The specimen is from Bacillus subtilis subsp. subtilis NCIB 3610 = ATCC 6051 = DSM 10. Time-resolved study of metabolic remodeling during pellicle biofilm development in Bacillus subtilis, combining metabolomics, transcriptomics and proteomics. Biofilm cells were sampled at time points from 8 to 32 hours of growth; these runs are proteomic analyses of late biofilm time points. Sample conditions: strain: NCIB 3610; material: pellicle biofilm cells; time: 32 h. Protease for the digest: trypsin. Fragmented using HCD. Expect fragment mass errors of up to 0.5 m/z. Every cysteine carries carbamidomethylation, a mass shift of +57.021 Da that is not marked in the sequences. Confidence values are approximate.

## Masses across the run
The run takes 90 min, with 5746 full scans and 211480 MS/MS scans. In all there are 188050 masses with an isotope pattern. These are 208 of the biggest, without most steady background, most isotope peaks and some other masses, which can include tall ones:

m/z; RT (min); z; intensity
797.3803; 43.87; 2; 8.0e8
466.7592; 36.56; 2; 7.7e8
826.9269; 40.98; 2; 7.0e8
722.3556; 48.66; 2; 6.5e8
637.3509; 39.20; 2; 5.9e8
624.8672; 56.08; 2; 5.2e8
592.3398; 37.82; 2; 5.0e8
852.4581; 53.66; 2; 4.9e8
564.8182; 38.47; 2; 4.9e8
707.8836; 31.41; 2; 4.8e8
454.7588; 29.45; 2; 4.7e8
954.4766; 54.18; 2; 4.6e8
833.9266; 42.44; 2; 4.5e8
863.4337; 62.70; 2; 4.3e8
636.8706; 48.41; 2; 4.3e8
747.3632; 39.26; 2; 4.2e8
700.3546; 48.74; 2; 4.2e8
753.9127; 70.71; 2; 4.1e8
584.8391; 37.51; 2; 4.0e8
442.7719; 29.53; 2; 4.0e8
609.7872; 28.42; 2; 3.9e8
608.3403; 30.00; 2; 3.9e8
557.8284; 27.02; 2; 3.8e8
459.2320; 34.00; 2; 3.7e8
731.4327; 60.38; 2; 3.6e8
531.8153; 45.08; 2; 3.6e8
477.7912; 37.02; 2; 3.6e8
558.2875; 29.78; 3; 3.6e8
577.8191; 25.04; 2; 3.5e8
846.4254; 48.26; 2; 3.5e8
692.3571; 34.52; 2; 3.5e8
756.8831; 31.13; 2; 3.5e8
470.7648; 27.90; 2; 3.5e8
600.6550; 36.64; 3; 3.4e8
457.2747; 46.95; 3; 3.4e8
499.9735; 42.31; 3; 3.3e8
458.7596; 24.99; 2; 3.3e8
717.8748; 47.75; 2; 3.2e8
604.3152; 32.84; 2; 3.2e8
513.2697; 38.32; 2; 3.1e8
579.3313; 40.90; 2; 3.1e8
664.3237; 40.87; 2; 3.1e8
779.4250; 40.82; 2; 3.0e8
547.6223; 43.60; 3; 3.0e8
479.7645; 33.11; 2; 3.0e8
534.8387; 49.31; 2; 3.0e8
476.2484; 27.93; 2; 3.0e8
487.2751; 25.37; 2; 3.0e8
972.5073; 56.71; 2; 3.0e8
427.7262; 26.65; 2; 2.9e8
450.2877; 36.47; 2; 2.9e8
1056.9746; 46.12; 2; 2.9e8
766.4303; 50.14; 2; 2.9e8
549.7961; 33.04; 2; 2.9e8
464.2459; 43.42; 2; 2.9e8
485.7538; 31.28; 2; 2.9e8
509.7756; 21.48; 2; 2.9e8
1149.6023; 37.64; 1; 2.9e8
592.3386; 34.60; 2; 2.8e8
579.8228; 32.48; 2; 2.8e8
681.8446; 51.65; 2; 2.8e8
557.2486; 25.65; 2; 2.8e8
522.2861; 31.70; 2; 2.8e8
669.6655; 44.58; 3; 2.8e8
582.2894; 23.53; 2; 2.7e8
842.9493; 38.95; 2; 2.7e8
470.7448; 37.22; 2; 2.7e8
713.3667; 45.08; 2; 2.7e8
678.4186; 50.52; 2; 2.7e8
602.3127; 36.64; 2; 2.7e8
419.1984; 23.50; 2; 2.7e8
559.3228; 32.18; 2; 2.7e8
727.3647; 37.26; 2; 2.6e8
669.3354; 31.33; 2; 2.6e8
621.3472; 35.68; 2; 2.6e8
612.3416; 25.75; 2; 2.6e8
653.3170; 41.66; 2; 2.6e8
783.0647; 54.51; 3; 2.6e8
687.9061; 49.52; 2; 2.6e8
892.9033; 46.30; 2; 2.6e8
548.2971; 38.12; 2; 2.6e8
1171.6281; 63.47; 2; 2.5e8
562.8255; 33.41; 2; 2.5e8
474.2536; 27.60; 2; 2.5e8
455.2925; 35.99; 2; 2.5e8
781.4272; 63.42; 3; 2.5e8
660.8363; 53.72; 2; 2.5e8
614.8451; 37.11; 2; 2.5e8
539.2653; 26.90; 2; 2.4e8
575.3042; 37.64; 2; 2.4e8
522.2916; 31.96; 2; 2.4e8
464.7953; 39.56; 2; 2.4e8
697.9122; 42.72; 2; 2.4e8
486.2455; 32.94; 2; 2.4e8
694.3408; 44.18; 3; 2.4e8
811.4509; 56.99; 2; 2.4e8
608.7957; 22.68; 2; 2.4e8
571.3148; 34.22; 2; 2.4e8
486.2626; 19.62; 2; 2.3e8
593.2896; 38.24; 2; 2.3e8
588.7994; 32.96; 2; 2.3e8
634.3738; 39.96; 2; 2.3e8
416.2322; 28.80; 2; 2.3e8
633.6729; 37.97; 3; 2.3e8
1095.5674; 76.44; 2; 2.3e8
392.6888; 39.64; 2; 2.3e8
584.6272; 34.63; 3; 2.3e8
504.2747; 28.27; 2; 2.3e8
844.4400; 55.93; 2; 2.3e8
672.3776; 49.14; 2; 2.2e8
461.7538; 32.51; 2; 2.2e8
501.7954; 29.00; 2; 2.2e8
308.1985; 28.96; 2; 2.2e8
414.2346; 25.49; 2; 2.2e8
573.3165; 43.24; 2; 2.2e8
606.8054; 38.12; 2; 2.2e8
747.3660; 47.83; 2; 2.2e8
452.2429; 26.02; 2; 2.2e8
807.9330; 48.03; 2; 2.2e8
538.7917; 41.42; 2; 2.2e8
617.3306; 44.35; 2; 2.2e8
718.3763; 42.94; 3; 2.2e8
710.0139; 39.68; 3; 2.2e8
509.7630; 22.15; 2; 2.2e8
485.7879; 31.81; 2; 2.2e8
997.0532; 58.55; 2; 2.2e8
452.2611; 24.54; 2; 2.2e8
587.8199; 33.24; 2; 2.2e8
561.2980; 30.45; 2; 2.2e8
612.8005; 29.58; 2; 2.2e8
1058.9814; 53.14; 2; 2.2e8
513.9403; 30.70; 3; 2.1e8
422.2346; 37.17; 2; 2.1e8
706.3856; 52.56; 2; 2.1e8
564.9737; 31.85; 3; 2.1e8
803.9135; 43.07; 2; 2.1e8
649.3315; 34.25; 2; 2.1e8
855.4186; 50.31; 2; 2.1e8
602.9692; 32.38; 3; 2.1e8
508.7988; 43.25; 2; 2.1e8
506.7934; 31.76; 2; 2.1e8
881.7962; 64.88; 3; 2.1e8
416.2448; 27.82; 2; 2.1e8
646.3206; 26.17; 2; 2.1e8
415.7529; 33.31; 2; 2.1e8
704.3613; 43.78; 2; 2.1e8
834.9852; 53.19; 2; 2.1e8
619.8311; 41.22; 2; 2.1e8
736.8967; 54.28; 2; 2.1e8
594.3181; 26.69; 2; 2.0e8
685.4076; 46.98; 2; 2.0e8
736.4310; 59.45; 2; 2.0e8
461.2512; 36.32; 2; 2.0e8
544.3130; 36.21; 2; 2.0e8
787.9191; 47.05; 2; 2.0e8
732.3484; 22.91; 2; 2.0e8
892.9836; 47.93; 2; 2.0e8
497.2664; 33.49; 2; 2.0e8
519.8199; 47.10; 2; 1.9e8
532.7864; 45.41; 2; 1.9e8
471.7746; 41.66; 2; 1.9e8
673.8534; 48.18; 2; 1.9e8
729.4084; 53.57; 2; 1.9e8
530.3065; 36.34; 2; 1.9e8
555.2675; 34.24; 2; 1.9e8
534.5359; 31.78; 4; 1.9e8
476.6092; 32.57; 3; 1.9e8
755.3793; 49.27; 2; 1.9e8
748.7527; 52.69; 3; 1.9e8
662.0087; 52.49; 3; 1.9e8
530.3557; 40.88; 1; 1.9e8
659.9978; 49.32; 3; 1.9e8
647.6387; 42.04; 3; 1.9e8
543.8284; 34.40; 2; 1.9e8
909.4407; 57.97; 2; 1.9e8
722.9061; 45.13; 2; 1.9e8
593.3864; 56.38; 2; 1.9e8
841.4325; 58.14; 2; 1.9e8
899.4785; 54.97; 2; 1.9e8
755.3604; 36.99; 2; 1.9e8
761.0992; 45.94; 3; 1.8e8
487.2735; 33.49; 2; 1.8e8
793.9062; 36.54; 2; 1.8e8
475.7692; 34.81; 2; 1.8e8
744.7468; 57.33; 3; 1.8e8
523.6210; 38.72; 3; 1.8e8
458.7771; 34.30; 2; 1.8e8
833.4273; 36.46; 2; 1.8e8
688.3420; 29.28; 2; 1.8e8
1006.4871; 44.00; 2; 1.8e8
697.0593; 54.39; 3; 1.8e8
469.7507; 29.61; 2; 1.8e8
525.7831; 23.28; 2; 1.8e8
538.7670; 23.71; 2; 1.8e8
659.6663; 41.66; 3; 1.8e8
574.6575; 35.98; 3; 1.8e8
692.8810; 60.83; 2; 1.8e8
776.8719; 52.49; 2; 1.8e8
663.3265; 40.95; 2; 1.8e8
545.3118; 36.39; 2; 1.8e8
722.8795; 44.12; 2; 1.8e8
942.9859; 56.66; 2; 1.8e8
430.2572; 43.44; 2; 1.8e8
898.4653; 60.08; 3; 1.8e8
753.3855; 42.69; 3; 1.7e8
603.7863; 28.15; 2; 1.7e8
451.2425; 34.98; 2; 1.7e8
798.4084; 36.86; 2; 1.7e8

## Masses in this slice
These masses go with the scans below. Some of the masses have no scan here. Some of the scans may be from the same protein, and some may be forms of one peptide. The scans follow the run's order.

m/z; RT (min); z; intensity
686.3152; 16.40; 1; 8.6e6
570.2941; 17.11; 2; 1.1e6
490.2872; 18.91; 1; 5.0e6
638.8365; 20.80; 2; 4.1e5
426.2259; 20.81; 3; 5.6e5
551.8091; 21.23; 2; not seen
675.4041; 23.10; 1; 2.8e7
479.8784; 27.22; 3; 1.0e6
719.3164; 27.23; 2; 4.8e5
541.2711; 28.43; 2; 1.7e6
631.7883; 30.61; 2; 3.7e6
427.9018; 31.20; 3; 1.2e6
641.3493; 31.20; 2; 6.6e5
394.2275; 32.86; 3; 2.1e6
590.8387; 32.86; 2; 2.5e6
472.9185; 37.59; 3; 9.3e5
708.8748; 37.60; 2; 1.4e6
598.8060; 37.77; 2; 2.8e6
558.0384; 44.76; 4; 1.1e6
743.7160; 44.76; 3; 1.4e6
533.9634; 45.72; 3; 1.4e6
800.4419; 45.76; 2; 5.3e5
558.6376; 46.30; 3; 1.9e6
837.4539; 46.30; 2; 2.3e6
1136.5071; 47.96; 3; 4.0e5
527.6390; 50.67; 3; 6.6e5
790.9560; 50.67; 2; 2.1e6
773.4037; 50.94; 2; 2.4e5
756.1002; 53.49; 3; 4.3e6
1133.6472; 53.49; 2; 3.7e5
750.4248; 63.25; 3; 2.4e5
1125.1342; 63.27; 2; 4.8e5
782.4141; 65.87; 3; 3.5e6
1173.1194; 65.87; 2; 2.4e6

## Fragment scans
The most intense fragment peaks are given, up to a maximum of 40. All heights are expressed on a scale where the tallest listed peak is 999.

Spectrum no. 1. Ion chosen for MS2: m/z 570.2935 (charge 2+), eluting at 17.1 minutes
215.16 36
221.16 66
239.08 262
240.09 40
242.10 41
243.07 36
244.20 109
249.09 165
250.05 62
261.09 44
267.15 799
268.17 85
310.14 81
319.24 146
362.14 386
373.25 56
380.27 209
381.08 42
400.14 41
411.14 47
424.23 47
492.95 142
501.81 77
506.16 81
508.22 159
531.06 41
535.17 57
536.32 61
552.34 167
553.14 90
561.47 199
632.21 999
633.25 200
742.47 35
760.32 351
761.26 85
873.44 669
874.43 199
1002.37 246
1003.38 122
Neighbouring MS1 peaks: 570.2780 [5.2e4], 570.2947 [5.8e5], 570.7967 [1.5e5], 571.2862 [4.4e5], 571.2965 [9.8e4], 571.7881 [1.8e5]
Annotation: none made
Putative IDs: none found

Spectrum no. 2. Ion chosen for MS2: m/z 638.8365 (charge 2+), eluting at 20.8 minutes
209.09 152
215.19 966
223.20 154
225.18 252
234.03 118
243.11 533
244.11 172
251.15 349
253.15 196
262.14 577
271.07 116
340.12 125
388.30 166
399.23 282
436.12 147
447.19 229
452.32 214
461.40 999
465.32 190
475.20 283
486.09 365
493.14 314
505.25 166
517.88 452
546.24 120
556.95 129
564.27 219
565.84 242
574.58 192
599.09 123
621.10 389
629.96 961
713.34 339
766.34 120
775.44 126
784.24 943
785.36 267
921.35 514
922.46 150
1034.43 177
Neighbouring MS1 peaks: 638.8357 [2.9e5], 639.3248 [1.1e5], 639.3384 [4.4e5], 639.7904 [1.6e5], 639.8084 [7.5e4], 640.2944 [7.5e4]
Annotation: 262.14 y2 +DK, 399.23 y3 +H, 486.09 y4 +S, 599.09 y5 +I, 713.34 y6 +N, 784.24 y7 +A, 921.35 y8 +H, 461.40 y8++, 1034.43 y9 +L, 517.88 y9++, 574.58 y10++ +I, 243.11 b2 +EI, 493.14 b4 +LH, 564.27 b5 +A, 766.34 y7-H2O, 452.32 y8-H2O++, 225.18 b2-H2O, 475.20 b4-H2O, 546.24 b5-H2O, 215.19 a2, 465.32 a4, 629.96 precursor-H2O++, 785.36 y7 13C, 922.46 y8 13C
Putative IDs:
1. EILHANISHDK (prob. 99%)
Protein: Transcription-repair-coupling factor (mfd, P37474)

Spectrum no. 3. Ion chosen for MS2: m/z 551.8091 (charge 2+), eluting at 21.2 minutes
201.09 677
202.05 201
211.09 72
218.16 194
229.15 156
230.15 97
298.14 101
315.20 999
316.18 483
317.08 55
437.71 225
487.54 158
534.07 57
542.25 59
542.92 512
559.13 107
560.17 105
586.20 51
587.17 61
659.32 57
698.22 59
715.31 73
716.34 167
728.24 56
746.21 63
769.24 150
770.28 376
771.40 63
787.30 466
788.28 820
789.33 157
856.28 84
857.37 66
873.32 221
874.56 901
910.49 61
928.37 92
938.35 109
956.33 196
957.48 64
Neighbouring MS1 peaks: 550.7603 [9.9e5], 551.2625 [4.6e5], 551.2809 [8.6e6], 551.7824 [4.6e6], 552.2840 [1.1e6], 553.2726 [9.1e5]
Annotation: 659.32 y6, 788.28 y7 +E, 487.54 y9++ +AN, 201.09 b2 +EA, 315.20 b3 +N, 956.33 b9, 298.14 b3-NH3, 769.24 b7-NH3, 938.35 b9-H2O, 928.37 a9, 542.92 precursor-H2O++, 789.33 y7 13C, 957.48 b9 13C
Putative IDs:
1. EANETIKGLK (prob. 95%)
Protein: Transcription-repair-coupling factor (mfd, P37474)

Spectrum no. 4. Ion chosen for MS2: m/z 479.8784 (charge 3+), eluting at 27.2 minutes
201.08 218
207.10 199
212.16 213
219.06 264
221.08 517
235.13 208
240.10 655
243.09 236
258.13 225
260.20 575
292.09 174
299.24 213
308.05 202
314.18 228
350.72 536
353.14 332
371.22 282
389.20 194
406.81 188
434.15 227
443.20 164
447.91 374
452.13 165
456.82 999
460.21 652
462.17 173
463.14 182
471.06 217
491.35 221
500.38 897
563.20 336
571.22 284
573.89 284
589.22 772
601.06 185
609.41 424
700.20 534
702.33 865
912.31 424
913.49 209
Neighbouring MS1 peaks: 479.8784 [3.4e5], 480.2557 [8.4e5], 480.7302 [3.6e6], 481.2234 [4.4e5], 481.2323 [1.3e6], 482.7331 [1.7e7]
Annotation: 434.15 y3 +MQR, 563.20 y4 +E, 700.20 y5 +H, 350.72 y5++, 912.31 y7 +PD, 456.82 y7++, 500.38 y8++ +S, 573.89 y9++ +F, 609.41 y10++ +A, 406.81 y10+++, 221.08 b2 +GY, 292.09 b3 +A, 491.35 y8-H2O++, 913.49 y7 13C
Putative IDs:
1. GYAFSPDHEMQR (prob. 99%)
Protein: Transcription-repair-coupling factor (mfd, P37474)

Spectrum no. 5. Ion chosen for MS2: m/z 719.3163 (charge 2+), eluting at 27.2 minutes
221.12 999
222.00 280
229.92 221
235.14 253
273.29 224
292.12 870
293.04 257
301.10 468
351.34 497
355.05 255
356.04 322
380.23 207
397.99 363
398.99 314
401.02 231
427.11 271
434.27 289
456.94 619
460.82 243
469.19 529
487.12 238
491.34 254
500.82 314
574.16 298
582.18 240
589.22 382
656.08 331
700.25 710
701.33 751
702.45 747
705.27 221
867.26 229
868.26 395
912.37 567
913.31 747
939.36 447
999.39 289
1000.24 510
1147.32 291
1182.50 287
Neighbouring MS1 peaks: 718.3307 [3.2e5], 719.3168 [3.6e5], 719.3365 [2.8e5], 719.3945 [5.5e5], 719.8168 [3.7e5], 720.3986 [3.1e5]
Same neutral mass as scan 4, in a different charge state and at about the same time. Recurring here: that scan's b2, b3, y3, y5, y7 and y7++.
Annotation: 434.27 y3 +MQR, 700.25 y5 +HE, 912.37 y7 +PD, 456.94 y7++, 999.39 y8 +S, 221.12 b2 +GY, 292.12 b3 +A, 491.34 y8-H2O++
Putative IDs:
1. GYAFSPDHEMQR (prob. 99%)
Protein: Transcription-repair-coupling factor (mfd, P37474)

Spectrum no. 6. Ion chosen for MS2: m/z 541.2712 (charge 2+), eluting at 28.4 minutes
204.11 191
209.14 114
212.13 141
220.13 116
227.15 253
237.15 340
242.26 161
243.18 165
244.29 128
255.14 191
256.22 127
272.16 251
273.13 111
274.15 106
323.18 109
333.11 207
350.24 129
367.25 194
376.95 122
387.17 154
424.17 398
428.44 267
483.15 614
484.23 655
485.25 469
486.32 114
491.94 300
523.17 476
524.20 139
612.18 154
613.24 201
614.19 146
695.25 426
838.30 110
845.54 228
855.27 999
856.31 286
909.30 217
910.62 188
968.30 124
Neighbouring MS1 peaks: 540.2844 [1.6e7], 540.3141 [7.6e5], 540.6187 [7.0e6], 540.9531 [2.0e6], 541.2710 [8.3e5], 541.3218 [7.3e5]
Annotation: 204.11 y2 +GK, 367.25 y3 +Y, 424.17 y4 +G, 523.17 y5 +V, 695.25 y7 +GD, 855.27 y8 +C, 428.44 y8++, 968.30 y9 +L, 227.15 b2 +LL, 387.17 b3 +C, 838.30 y8-NH3, 209.14 b2-H2O, 524.20 y5 13C, 856.31 y8 13C
Putative IDs:
1. LLCGDVGYGK (prob. 99%)
Protein: Transcription-repair-coupling factor (mfd, P37474)

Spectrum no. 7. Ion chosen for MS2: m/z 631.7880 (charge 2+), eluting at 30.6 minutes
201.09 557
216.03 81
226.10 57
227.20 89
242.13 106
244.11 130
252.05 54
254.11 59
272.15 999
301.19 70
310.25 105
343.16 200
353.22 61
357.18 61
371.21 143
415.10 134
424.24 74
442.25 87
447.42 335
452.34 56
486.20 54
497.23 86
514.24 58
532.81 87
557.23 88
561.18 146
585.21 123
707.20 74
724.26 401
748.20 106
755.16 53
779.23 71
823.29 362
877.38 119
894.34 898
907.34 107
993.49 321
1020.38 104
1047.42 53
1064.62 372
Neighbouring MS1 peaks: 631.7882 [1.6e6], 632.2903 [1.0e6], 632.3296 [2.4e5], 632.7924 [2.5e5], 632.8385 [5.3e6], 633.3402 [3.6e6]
Annotation: 244.11 b2 +NE, 357.18 b3 +L, 272.15 y2-H2O, 226.10 b2-H2O, 227.20 b2-NH3, 216.03 a2
Putative IDs:
1. NELQDEMIDR (prob. 60%)
Protein: Transcription-repair-coupling factor (mfd, P37474), if the peptide is right

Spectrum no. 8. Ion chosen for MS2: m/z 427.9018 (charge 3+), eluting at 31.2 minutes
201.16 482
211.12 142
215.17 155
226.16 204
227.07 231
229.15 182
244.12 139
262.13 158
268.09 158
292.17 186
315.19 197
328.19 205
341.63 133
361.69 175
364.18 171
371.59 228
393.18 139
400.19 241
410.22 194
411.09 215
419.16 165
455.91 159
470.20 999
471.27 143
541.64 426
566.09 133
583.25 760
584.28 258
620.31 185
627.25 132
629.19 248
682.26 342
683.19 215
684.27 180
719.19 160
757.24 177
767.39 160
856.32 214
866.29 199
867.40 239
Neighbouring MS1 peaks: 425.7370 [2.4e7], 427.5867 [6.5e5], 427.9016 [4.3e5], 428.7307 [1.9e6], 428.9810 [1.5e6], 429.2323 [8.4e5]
Annotation: 470.20 y4, 583.25 y5 +I, 682.26 y6 +V, 455.91 y8++ +DI, 471.27 y4 13C
Putative IDs:
1. NGTVDIVIGTHR (prob. 90%)
Protein: Transcription-repair-coupling factor (mfd, P37474)

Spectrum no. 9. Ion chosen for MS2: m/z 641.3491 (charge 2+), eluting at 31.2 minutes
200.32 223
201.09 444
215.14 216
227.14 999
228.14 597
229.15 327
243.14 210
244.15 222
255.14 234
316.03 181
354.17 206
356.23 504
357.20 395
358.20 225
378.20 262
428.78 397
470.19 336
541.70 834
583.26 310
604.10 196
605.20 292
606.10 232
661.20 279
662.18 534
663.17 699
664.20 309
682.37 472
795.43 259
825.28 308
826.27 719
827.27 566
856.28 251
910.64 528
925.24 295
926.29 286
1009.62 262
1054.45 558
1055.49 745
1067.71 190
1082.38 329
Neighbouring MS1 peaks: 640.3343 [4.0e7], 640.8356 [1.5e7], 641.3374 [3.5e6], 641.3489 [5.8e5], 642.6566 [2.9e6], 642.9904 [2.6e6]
Same neutral mass as scan 8, in a different charge state and at about the same time. Shared peaks include scan 8's y4, y5 and y6.
Annotation: 470.19 y4, 583.26 y5 +I, 682.37 y6 +V, 795.43 y7 +I, 910.64 y8 +D, 1009.62 y9 +V, 255.14 b3-H2O, 354.17 b4-H2O
Putative IDs:
1. NGTVDIVIGTHR (prob. 90%)
Protein: Transcription-repair-coupling factor (mfd, P37474)

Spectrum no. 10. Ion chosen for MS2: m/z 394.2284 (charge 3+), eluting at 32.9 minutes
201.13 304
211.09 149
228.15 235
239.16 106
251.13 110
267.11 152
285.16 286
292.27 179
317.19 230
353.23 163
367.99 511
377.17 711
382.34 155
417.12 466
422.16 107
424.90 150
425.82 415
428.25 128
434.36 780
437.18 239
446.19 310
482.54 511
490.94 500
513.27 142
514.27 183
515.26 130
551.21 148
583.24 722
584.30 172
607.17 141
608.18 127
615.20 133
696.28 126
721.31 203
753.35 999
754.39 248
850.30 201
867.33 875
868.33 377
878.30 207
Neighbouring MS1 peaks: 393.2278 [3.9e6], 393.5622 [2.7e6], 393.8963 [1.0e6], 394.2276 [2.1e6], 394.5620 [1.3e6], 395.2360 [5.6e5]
Annotation: 317.19 y3 +GLK, 446.19 y4 +E, 583.24 y5 +H, 292.27 y5++, 696.28 y6 +L, 753.35 y7 +G, 377.17 y7++, 867.33 y8 +N, 434.36 y8++, 490.94 y9++ +I, 201.13 b2 +SI, 428.25 b4 +IN, 367.99 b7++ +GLH, 584.30 y5 13C, 754.39 y7 13C, 868.33 y8 13C
Putative IDs:
1. SIINGLHEGLK (prob. 99%)
Protein: Transcription-repair-coupling factor (mfd, P37474)

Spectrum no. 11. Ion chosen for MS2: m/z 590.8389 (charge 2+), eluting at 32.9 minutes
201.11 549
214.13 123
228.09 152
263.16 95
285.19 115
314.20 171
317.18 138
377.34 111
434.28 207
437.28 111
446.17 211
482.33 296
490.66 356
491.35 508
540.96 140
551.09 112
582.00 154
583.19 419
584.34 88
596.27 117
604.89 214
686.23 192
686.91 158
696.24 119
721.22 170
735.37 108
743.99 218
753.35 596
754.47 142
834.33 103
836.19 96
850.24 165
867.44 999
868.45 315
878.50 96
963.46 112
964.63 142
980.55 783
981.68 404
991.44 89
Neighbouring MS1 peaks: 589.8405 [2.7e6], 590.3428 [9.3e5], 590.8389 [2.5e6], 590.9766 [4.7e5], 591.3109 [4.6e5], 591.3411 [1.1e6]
Same neutral mass as scan 10, in a different charge state and at about the same time. Recurring here: that scan's y4, y5, y6, y7, y7++, y8, y8++ and y9++.
Annotation: 317.18 y3 +GLK, 446.17 y4 +E, 583.19 y5 +H, 696.24 y6 +L, 753.35 y7 +G, 377.34 y7++, 867.44 y8 +N, 434.28 y8++, 980.55 y9 +I, 490.66 y9++, 201.11 b2 +SI, 314.20 b3 +I, 735.37 b7, 963.46 y9-NH3, 582.00 precursor-H2O++, 584.34 y5 13C, 754.47 y7 13C, 868.45 y8 13C, 981.68 y9 13C
Putative IDs:
1. SIINGLHEGLK (prob. 99%)
Protein: Transcription-repair-coupling factor (mfd, P37474)

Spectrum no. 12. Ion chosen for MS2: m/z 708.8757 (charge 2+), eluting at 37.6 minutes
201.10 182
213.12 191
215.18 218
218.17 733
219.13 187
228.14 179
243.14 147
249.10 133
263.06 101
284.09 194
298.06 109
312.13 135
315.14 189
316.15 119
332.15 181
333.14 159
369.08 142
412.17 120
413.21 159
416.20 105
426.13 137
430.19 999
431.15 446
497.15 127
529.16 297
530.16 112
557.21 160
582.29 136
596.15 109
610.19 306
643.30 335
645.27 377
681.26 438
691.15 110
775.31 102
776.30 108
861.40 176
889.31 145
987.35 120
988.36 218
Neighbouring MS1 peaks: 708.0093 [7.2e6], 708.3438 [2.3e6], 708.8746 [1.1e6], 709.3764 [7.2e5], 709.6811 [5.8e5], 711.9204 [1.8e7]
Annotation: 218.17 y2 +AK, 333.14 y3 +D, 430.19 y4 +P, 645.27 y12++, 315.14 b3 +KAD, 557.21 b5 +EI, 775.31 b7 +SM, 987.35 b9 +LV, 201.10 y2-NH3, 412.17 y4-H2O, 413.21 y4-NH3, 298.06 b3-NH3, 426.13 b4-H2O, 416.20 a4, 529.16 y5 or a5
Putative IDs:
1. KADEISMLVPDAK (prob. 99%)
Protein: Transcription-repair-coupling factor (mfd, P37474)

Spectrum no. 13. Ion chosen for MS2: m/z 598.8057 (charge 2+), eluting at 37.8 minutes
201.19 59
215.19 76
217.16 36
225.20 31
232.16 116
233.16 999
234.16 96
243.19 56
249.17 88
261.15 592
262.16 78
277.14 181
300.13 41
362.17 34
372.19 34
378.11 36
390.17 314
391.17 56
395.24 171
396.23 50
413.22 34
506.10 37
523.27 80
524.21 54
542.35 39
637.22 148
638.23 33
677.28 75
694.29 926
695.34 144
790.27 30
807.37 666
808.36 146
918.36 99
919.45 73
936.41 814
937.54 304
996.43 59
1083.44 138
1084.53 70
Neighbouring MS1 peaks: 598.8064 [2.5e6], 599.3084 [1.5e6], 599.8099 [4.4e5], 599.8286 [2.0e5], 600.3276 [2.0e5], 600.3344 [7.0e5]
Annotation: 232.16 y2 +GR, 395.24 y3 +Y, 523.27 y4 +Q, 637.22 y5 +N, 694.29 y6 +G, 807.37 y7 +L, 936.41 y8 +E, 1083.44 y9 +F, 261.15 b2 +LF, 390.17 b3 +E, 215.19 y2-NH3, 378.11 y3-NH3, 677.28 y6-NH3, 790.27 y7-NH3, 918.36 y8-H2O, 243.19 b2-H2O, 372.19 b3-H2O, 233.16 a2, 362.17 a3, 391.17 b3 13C, 396.23 y3 13C, 638.23 y5 13C, 695.34 y6 13C, 808.36 y7 13C, 937.54 y8 13C, 1084.53 y9 13C
Putative IDs:
1. LFELGNQYGR (prob. 99%)
Protein: Transcription-repair-coupling factor (mfd, P37474)

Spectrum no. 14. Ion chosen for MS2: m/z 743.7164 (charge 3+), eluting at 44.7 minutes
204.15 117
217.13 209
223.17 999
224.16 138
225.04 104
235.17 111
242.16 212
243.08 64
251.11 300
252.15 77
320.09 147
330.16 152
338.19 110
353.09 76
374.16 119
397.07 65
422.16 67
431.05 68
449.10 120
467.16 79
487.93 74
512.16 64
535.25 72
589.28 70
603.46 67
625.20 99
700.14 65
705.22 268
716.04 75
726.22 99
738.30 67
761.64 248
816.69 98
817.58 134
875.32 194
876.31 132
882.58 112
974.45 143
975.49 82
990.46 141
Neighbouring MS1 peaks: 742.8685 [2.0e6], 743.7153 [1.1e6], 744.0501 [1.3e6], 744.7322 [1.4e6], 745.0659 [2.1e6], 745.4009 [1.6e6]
Annotation: 204.15 y2 +GK, 374.16 y4 +GI, 625.20 y6 +NH, 738.30 y7 +I, 875.32 y8 +H, 974.45 y9 +V, 487.93 y9++, 705.22 y13++, 761.64 y14++ +I, 990.46 y18++, 251.11 b2 +SY, 338.19 b3 +S, 467.16 b4 +E, 320.09 b3-H2O, 449.10 b4-H2O, 223.17 a2, 876.31 y8 13C, 975.49 y9 13C
Putative IDs:
1. SYSELQIGDYVVHINHGIGK (prob. 99%)
Protein: Transcription-repair-coupling factor (mfd, P37474)

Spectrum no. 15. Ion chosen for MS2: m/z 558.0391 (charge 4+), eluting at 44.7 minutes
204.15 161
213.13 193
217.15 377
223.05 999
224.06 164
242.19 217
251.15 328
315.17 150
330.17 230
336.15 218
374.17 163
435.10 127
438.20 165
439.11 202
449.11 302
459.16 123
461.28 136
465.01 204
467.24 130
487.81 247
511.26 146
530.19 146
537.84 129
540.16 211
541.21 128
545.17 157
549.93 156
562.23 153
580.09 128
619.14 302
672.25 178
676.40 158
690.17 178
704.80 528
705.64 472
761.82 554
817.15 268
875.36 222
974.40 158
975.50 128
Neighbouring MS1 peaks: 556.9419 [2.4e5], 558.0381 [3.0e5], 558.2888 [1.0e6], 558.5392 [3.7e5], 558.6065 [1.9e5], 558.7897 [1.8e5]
The same neutral mass as scan 14, in a different charge state and at about the same time. Recurring here: scan 14's b4, y2, y4, y8, y9, y9++, y13++ and y14++.
Annotation: 204.15 y2 +GK, 374.17 y4 +GI, 511.26 y5 +H, 875.36 y8 +HIN, 438.20 y8++, 974.40 y9 +V, 487.81 y9++, 676.40 y12++ +DYV, 704.80 y13++ +G, 761.82 y14++ +I, 251.15 b2 +SY, 467.24 b4 +SE, 580.09 b5 +L, 449.11 b4-H2O, 562.23 b5-H2O, 690.17 b6-H2O, 223.05 a2, 439.11 a4, 619.14 y11++ or b11-H2O++
Putative IDs:
1. SYSELQIGDYVVHINHGIGK (prob. 99%)
Protein: Transcription-repair-coupling factor (mfd, P37474)

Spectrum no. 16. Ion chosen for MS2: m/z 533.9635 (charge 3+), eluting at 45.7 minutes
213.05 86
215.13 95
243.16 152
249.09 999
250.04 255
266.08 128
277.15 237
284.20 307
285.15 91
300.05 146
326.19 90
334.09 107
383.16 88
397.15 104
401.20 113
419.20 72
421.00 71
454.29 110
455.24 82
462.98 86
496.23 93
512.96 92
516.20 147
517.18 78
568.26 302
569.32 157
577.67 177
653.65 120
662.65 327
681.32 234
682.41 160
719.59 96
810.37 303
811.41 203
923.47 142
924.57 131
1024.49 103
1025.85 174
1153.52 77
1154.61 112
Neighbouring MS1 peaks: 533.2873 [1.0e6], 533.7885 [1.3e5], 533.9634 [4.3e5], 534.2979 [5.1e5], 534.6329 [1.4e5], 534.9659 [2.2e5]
Annotation: 284.20 y2 +HK, 397.15 y3 +I, 454.29 y4 +G, 568.26 y5 +N, 681.32 y6 +I, 810.37 y7 +E, 923.47 y8 +L, 1024.49 y9 +T, 512.96 y9++, 1153.52 y10 +E, 577.67 y10++, 662.65 y12++ +GI, 277.15 b2 +YL, 334.09 b3 +G, 266.08 y2-H2O, 249.09 a2, 419.20 a4, 811.41 y7 13C
Putative IDs:
1. YLGIETLEINGIHK (prob. 99%)
Protein: Transcription-repair-coupling factor (mfd, P37474)

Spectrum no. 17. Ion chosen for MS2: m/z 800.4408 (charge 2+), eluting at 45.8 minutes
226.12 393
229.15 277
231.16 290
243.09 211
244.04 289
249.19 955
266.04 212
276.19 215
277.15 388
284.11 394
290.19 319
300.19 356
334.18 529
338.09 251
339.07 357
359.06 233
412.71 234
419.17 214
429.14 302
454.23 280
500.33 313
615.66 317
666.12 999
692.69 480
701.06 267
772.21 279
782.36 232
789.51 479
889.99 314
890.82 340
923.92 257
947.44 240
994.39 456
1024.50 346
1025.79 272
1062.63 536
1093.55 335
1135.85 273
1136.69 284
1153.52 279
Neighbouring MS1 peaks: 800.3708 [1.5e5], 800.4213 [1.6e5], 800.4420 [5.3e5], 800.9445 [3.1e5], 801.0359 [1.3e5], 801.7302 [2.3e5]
Same neutral mass as scan 16, in a different charge state and at about the same time. Recurring here: that scan's b2, b3, y2, y4, y9 and y10.
Annotation: 284.11 y2 +HK, 454.23 y4 +GI, 1024.50 y9, 1153.52 y10 +E, 277.15 b2 +YL, 334.18 b3 +G, 266.04 y2-H2O, 429.14 b4-H2O, 249.19 a2, 419.17 a4
Putative IDs:
1. YLGIETLEINGIHK (prob. 99%)
Protein: Transcription-repair-coupling factor (mfd, P37474)

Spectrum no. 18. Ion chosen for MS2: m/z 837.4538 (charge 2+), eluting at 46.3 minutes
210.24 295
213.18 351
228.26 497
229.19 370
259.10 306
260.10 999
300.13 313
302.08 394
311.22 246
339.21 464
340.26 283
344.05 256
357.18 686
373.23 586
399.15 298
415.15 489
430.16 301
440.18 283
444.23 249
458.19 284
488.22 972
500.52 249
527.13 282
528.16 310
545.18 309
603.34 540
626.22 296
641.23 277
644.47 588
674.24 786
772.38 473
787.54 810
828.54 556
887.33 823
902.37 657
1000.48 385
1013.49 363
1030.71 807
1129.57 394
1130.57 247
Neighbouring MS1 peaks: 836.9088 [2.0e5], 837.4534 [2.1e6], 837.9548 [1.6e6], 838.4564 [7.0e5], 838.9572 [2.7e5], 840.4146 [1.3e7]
Annotation: 260.10 y2 +IK, 373.23 y3 +L, 488.22 y4 +D, 603.34 y5 +D, 674.24 y6 +A, 787.54 y7 +I, 902.37 y8 +D, 1030.71 y9 +Q, 1129.57 y10 +V, 228.26 b2 +KV, 357.18 b3 +E, 458.19 b4 +T, 545.18 b5 +S, 644.47 b6 +V, 772.38 b7 +Q, 887.33 b8 +D, 444.23 b8++, 1000.48 b9 +I, 210.24 b2-H2O, 339.21 b3-H2O, 440.18 b4-H2O, 527.13 b5-H2O, 528.16 b5-NH3, 626.22 b6-H2O, 828.54 precursor-H2O++, 1130.57 y10 13C
Putative IDs:
1. KVETSVQDIADDLIK (prob. 99%)
Protein: Transcription-repair-coupling factor (mfd, P37474)

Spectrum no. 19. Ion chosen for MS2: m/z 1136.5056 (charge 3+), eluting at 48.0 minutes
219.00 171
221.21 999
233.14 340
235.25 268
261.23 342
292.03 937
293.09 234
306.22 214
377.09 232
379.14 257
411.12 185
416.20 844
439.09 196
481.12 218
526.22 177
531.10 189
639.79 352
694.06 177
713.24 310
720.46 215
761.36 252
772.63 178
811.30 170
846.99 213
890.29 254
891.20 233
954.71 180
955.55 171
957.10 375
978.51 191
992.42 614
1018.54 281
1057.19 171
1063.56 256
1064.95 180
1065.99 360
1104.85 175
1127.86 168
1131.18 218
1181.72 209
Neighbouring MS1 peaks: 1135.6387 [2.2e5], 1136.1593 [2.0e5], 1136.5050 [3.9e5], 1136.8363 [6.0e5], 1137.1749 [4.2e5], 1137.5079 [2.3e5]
Annotation: 416.20 y3 +QLR, 531.10 y4 +D, 761.36 y6 +TE, 890.29 y7 +E, 1018.54 y8 +Q, 1181.72 y9 +Y, 639.79 y10++ +P, 713.24 y11++ +F, 221.21 b2 +GY, 292.03 b3 +A, 439.09 b4 +F, 526.22 b5 +S, 992.42 b17++, 411.12 a4
Putative IDs:
1. GYAFSPDHEMQREFESAFPYQETEDQLR (prob. 90%)
Protein: Transcription-repair-coupling factor (mfd, P37474)

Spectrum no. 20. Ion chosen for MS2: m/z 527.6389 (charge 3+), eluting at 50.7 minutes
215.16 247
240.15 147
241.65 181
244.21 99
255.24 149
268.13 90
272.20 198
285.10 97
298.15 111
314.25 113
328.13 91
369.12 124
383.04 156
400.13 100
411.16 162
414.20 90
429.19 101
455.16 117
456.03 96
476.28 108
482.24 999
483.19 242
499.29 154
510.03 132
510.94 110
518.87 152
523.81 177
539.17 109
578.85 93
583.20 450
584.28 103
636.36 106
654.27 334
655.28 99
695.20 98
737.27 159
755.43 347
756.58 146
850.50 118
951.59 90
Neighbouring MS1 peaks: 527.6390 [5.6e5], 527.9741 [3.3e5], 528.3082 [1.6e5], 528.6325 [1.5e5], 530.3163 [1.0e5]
Annotation: 272.20 y2 +PR, 482.24 y4 +PI, 241.65 y4++, 583.20 y5 +T, 654.27 y6 +A, 285.10 b3 +ANV, 400.13 b4 +D, 499.29 b5 +V, 414.20 b8++ +LTL, 636.36 y6-H2O, 268.13 b3-NH3, 383.04 b4-NH3, 755.43 y7 or y14++, 483.19 y4 13C, 584.28 y5 13C, 655.28 y6 13C
Putative IDs:
1. ANVDVLTLTATPIPR (prob. 99%)
Protein: Transcription-repair-coupling factor (mfd, P37474)

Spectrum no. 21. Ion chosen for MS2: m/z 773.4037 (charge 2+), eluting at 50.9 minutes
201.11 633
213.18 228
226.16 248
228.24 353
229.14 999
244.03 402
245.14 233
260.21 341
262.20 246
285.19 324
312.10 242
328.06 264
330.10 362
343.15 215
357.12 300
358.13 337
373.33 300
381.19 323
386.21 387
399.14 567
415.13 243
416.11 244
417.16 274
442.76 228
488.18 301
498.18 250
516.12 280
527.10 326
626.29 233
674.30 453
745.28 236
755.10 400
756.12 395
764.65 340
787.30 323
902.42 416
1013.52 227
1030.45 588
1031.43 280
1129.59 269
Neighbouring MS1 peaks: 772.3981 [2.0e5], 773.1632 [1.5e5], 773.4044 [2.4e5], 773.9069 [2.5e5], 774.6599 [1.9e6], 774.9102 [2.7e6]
Compared with scan 18, the neutral mass is about 128.10 Da lighter. Shared peaks include that scan's y2, y3, y4, y6, y7, y8, y9 and y10. Shifted by that mass: scan 18's b3 to 229.14 (b2 here), b4 to 330.10 (b3 here), b5 to 417.16 (b4 here), b6 to 516.12 (b5 here).
Annotation: 260.21 y2 +IK, 373.33 y3 +L, 488.18 y4 +D, 674.30 y6 +AD, 787.30 y7 +I, 902.42 y8 +D, 1030.45 y9 +Q, 1129.59 y10 +V, 229.14 b2 +VE, 330.10 b3 +T, 417.16 b4 +S, 516.12 b5 +V, 442.76 y8-H2O++, 1013.52 y9-NH3, 312.10 b3-H2O, 399.14 b4-H2O, 498.18 b5-H2O, 626.29 b6-H2O, 201.11 a2, 764.65 precursor-H2O++, 1031.43 y9 13C
Putative IDs:
1. VETSVQDIADDLIK (prob. 99%)
Protein: Transcription-repair-coupling factor (mfd, P37474)

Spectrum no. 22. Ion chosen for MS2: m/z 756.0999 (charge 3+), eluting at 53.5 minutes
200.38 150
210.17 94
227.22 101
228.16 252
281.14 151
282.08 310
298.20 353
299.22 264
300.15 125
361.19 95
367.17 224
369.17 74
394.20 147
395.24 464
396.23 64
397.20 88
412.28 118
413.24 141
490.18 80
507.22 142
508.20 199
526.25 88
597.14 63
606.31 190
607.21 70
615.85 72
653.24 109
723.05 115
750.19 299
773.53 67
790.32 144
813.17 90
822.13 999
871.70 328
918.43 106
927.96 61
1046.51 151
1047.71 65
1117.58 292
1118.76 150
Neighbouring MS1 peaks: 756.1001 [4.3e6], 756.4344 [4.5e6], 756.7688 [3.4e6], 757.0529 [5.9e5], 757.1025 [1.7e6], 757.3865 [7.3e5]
Annotation: 361.19 y3 +TIK, 490.18 y4 +E, 653.24 y5 +Y, 790.32 y6 +H, 918.43 y7 +Q, 1046.51 y8 +Q, 1117.58 y9 +A, 615.85 y10++ +L, 723.05 y12++ +TI, 773.53 y13++ +T, 822.13 y14++ +P, 871.70 y15++ +V, 927.96 y16++ +L, 228.16 b2 +QV, 412.28 b4 +AL, 210.17 b2-H2O, 281.14 b3-H2O, 282.08 b3-NH3, 394.20 b4-H2O, 395.24 b4-NH3, 507.22 b5-H2O, 508.20 b5-NH3, 606.31 b6-H2O, 750.19 precursor-H2O+++, 396.23 b4-NH3 13C, 607.21 b6-H2O 13C, 1118.76 y9 13C
Putative IDs:
1. QVALLVPTTILAQQHYETIK (prob. 99%)
Protein: Transcription-repair-coupling factor (mfd, P37474)

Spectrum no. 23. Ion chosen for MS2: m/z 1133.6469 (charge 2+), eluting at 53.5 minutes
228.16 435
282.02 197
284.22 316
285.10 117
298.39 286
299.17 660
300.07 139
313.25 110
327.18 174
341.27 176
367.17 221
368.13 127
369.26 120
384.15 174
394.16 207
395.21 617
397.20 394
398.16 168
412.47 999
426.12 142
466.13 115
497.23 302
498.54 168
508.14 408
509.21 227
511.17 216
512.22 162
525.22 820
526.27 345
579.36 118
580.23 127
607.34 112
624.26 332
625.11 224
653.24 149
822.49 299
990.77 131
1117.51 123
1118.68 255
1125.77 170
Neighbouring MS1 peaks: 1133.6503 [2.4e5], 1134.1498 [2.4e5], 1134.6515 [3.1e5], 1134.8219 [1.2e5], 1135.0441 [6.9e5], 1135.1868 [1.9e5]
Same neutral mass as scan 22, at another charge and at about the same time. Recurring here: scan 22's b2, b4, y5 and y9.
Annotation: 653.24 y5, 1117.51 y9, 228.16 b2 +QV, 299.17 b3 +A, 412.47 b4 +L, 525.22 b5 +L, 624.26 b6 +V, 822.49 b8 +PT, 282.02 b3-NH3, 394.16 b4-H2O, 395.21 b4-NH3, 607.34 b6-NH3, 384.15 a4, 526.27 b5 13C
Putative IDs:
1. QVALLVPTTILAQQHYETIK (prob. 90%)
Protein: Transcription-repair-coupling factor (mfd, P37474)

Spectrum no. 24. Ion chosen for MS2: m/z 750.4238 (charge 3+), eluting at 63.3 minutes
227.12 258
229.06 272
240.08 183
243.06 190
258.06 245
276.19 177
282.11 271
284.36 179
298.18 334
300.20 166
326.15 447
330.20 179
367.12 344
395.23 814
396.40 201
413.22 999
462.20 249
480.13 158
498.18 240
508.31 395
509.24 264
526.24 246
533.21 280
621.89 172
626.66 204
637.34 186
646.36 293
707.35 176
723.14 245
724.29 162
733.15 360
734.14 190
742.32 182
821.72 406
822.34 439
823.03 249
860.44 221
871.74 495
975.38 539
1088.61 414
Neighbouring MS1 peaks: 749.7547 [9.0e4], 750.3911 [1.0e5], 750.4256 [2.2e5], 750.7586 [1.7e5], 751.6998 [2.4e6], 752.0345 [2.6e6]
Compared with scan 22, this peptide measures about 17.03 Da lighter. Shared peaks include that scan's y12++, y14++ and y15++. Shifted by that mass: that scan's b4 to 395.23.
Annotation: 723.14 y12++, 822.34 y14++ +PT, 871.74 y15++ +V, 282.11 b3 +[Gln->pyro-Glu]-QVA, 395.23 b4 +L, 508.31 b5 +L, 396.40 b4 13C
Putative IDs:
1. [Gln->pyro-Glu]-QVALLVPTTILAQQHYETIK (prob. 90%)
Protein: Transcription-repair-coupling factor (mfd, P37474)

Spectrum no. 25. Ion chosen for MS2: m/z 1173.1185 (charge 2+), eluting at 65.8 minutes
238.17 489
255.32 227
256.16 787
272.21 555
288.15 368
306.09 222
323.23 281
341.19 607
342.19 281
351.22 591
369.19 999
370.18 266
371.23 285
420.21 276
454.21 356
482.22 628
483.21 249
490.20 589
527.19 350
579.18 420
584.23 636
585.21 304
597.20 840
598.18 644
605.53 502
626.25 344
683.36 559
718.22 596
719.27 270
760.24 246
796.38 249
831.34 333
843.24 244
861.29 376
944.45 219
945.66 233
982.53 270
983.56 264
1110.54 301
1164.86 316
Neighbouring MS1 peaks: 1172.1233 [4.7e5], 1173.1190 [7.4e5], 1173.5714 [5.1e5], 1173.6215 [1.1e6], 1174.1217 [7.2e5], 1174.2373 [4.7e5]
Annotation: 490.20 y4, 718.22 y6 +LD, 831.34 y7 +I, 944.45 y8 +L, 256.16 b3 +PAS, 369.19 b4 +L, 482.22 b5 +L, 597.20 b6 +D, 760.24 b7 +Y, 861.29 b8 +T, 238.17 b3-H2O, 351.22 b4-H2O, 579.18 b6-H2O, 843.24 b8-H2O, 1164.86 precursor-NH3++, 370.18 b4 13C, 483.21 b5 13C, 719.27 y6 13C
Putative IDs:
1. PASLLDYTPDNTLLILDEVSR (prob. 99%)
Protein: Transcription-repair-coupling factor (mfd, P37474)

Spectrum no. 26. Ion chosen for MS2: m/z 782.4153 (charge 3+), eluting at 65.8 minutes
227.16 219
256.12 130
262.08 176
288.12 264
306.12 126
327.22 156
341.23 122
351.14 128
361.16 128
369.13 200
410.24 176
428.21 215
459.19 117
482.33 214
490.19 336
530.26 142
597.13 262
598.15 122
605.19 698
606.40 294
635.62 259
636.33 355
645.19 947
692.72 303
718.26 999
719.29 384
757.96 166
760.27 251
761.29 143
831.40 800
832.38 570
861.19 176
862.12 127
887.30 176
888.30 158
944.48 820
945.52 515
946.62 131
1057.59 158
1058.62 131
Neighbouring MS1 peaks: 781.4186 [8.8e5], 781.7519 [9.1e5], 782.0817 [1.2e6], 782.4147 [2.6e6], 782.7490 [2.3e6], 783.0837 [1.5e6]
The same neutral mass as scan 25, at another charge and at about the same time. The peaks in common include that scan's b4, b5, b6, b7, y4, y6, y7 and y8.
Annotation: 262.08 y2 +SR, 361.16 y3 +V, 490.19 y4 +E, 605.19 y5 +D, 718.26 y6 +L, 831.40 y7 +I, 944.48 y8 +L, 1057.59 y9 +L, 256.12 b3 +PAS, 369.13 b4 +L, 482.33 b5 +L, 597.13 b6 +D, 760.27 b7 +Y, 645.19 b12++, 757.96 b14++ +LL, 351.14 b4-H2O, 598.15 b6 13C, 719.29 y6 13C, 761.29 b7 13C, 945.52 y8 13C, 1058.62 y9 13C
Putative IDs:
1. PASLLDYTPDNTLLILDEVSR (prob. 99%)
Protein: Transcription-repair-coupling factor (mfd, P37474)

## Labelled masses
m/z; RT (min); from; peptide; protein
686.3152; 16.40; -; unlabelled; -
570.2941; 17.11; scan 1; unlabelled; -
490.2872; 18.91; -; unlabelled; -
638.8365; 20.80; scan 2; EILHANISHDK; mfd
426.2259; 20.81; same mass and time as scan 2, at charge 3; EILHANISHDK; mfd
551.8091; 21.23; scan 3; EANETIKGLK; mfd
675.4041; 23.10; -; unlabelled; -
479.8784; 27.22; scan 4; GYAFSPDHEMQR; mfd
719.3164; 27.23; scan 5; GYAFSPDHEMQR; mfd
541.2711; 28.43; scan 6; LLCGDVGYGK; mfd
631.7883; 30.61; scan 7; NELQDEMIDR (uncertain); mfd, if the peptide is right
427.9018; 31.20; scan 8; NGTVDIVIGTHR; mfd
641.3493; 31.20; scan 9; NGTVDIVIGTHR; mfd
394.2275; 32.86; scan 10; SIINGLHEGLK; mfd
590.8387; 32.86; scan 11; SIINGLHEGLK; mfd
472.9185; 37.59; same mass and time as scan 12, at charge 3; KADEISMLVPDAK; mfd
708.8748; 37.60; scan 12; KADEISMLVPDAK; mfd
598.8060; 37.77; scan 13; LFELGNQYGR; mfd
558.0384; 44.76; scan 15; SYSELQIGDYVVHINHGIGK; mfd
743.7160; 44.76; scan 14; SYSELQIGDYVVHINHGIGK; mfd
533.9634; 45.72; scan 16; YLGIETLEINGIHK; mfd
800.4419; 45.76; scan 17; YLGIETLEINGIHK; mfd
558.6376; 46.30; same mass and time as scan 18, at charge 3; KVETSVQDIADDLIK; mfd
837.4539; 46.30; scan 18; KVETSVQDIADDLIK; mfd
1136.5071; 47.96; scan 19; GYAFSPDHEMQREFESAFPYQETEDQLR; mfd
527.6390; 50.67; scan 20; ANVDVLTLTATPIPR; mfd
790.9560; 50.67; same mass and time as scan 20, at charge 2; ANVDVLTLTATPIPR; mfd
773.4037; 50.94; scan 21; VETSVQDIADDLIK; mfd
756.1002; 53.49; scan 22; QVALLVPTTILAQQHYETIK; mfd
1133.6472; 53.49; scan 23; QVALLVPTTILAQQHYETIK; mfd
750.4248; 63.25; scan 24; [Gln->pyro-Glu]-QVALLVPTTILAQQHYETIK; mfd
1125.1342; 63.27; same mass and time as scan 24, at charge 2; [Gln->pyro-Glu]-QVALLVPTTILAQQHYETIK; mfd
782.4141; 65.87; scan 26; PASLLDYTPDNTLLILDEVSR; mfd
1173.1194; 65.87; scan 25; PASLLDYTPDNTLLILDEVSR; mfd

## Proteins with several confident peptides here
- Scans 2, 3, 4, 5, 6, 8, 9, 10, 11, 12, 13, 14, 15, 16, 17, 18, 19, 20, 21, 22, 23, 24, 25 and 26: 16 peptides of Transcription-repair-coupling factor (mfd, P37474). These scans cover residues 16-26, 261-271, 294-314, 496-529, 579-593, 603-630, 648-657, 674-693, 714-735, 770-784, 848-860 and 1121-1130 of its 1177 residues. Scan 7 may belong here too.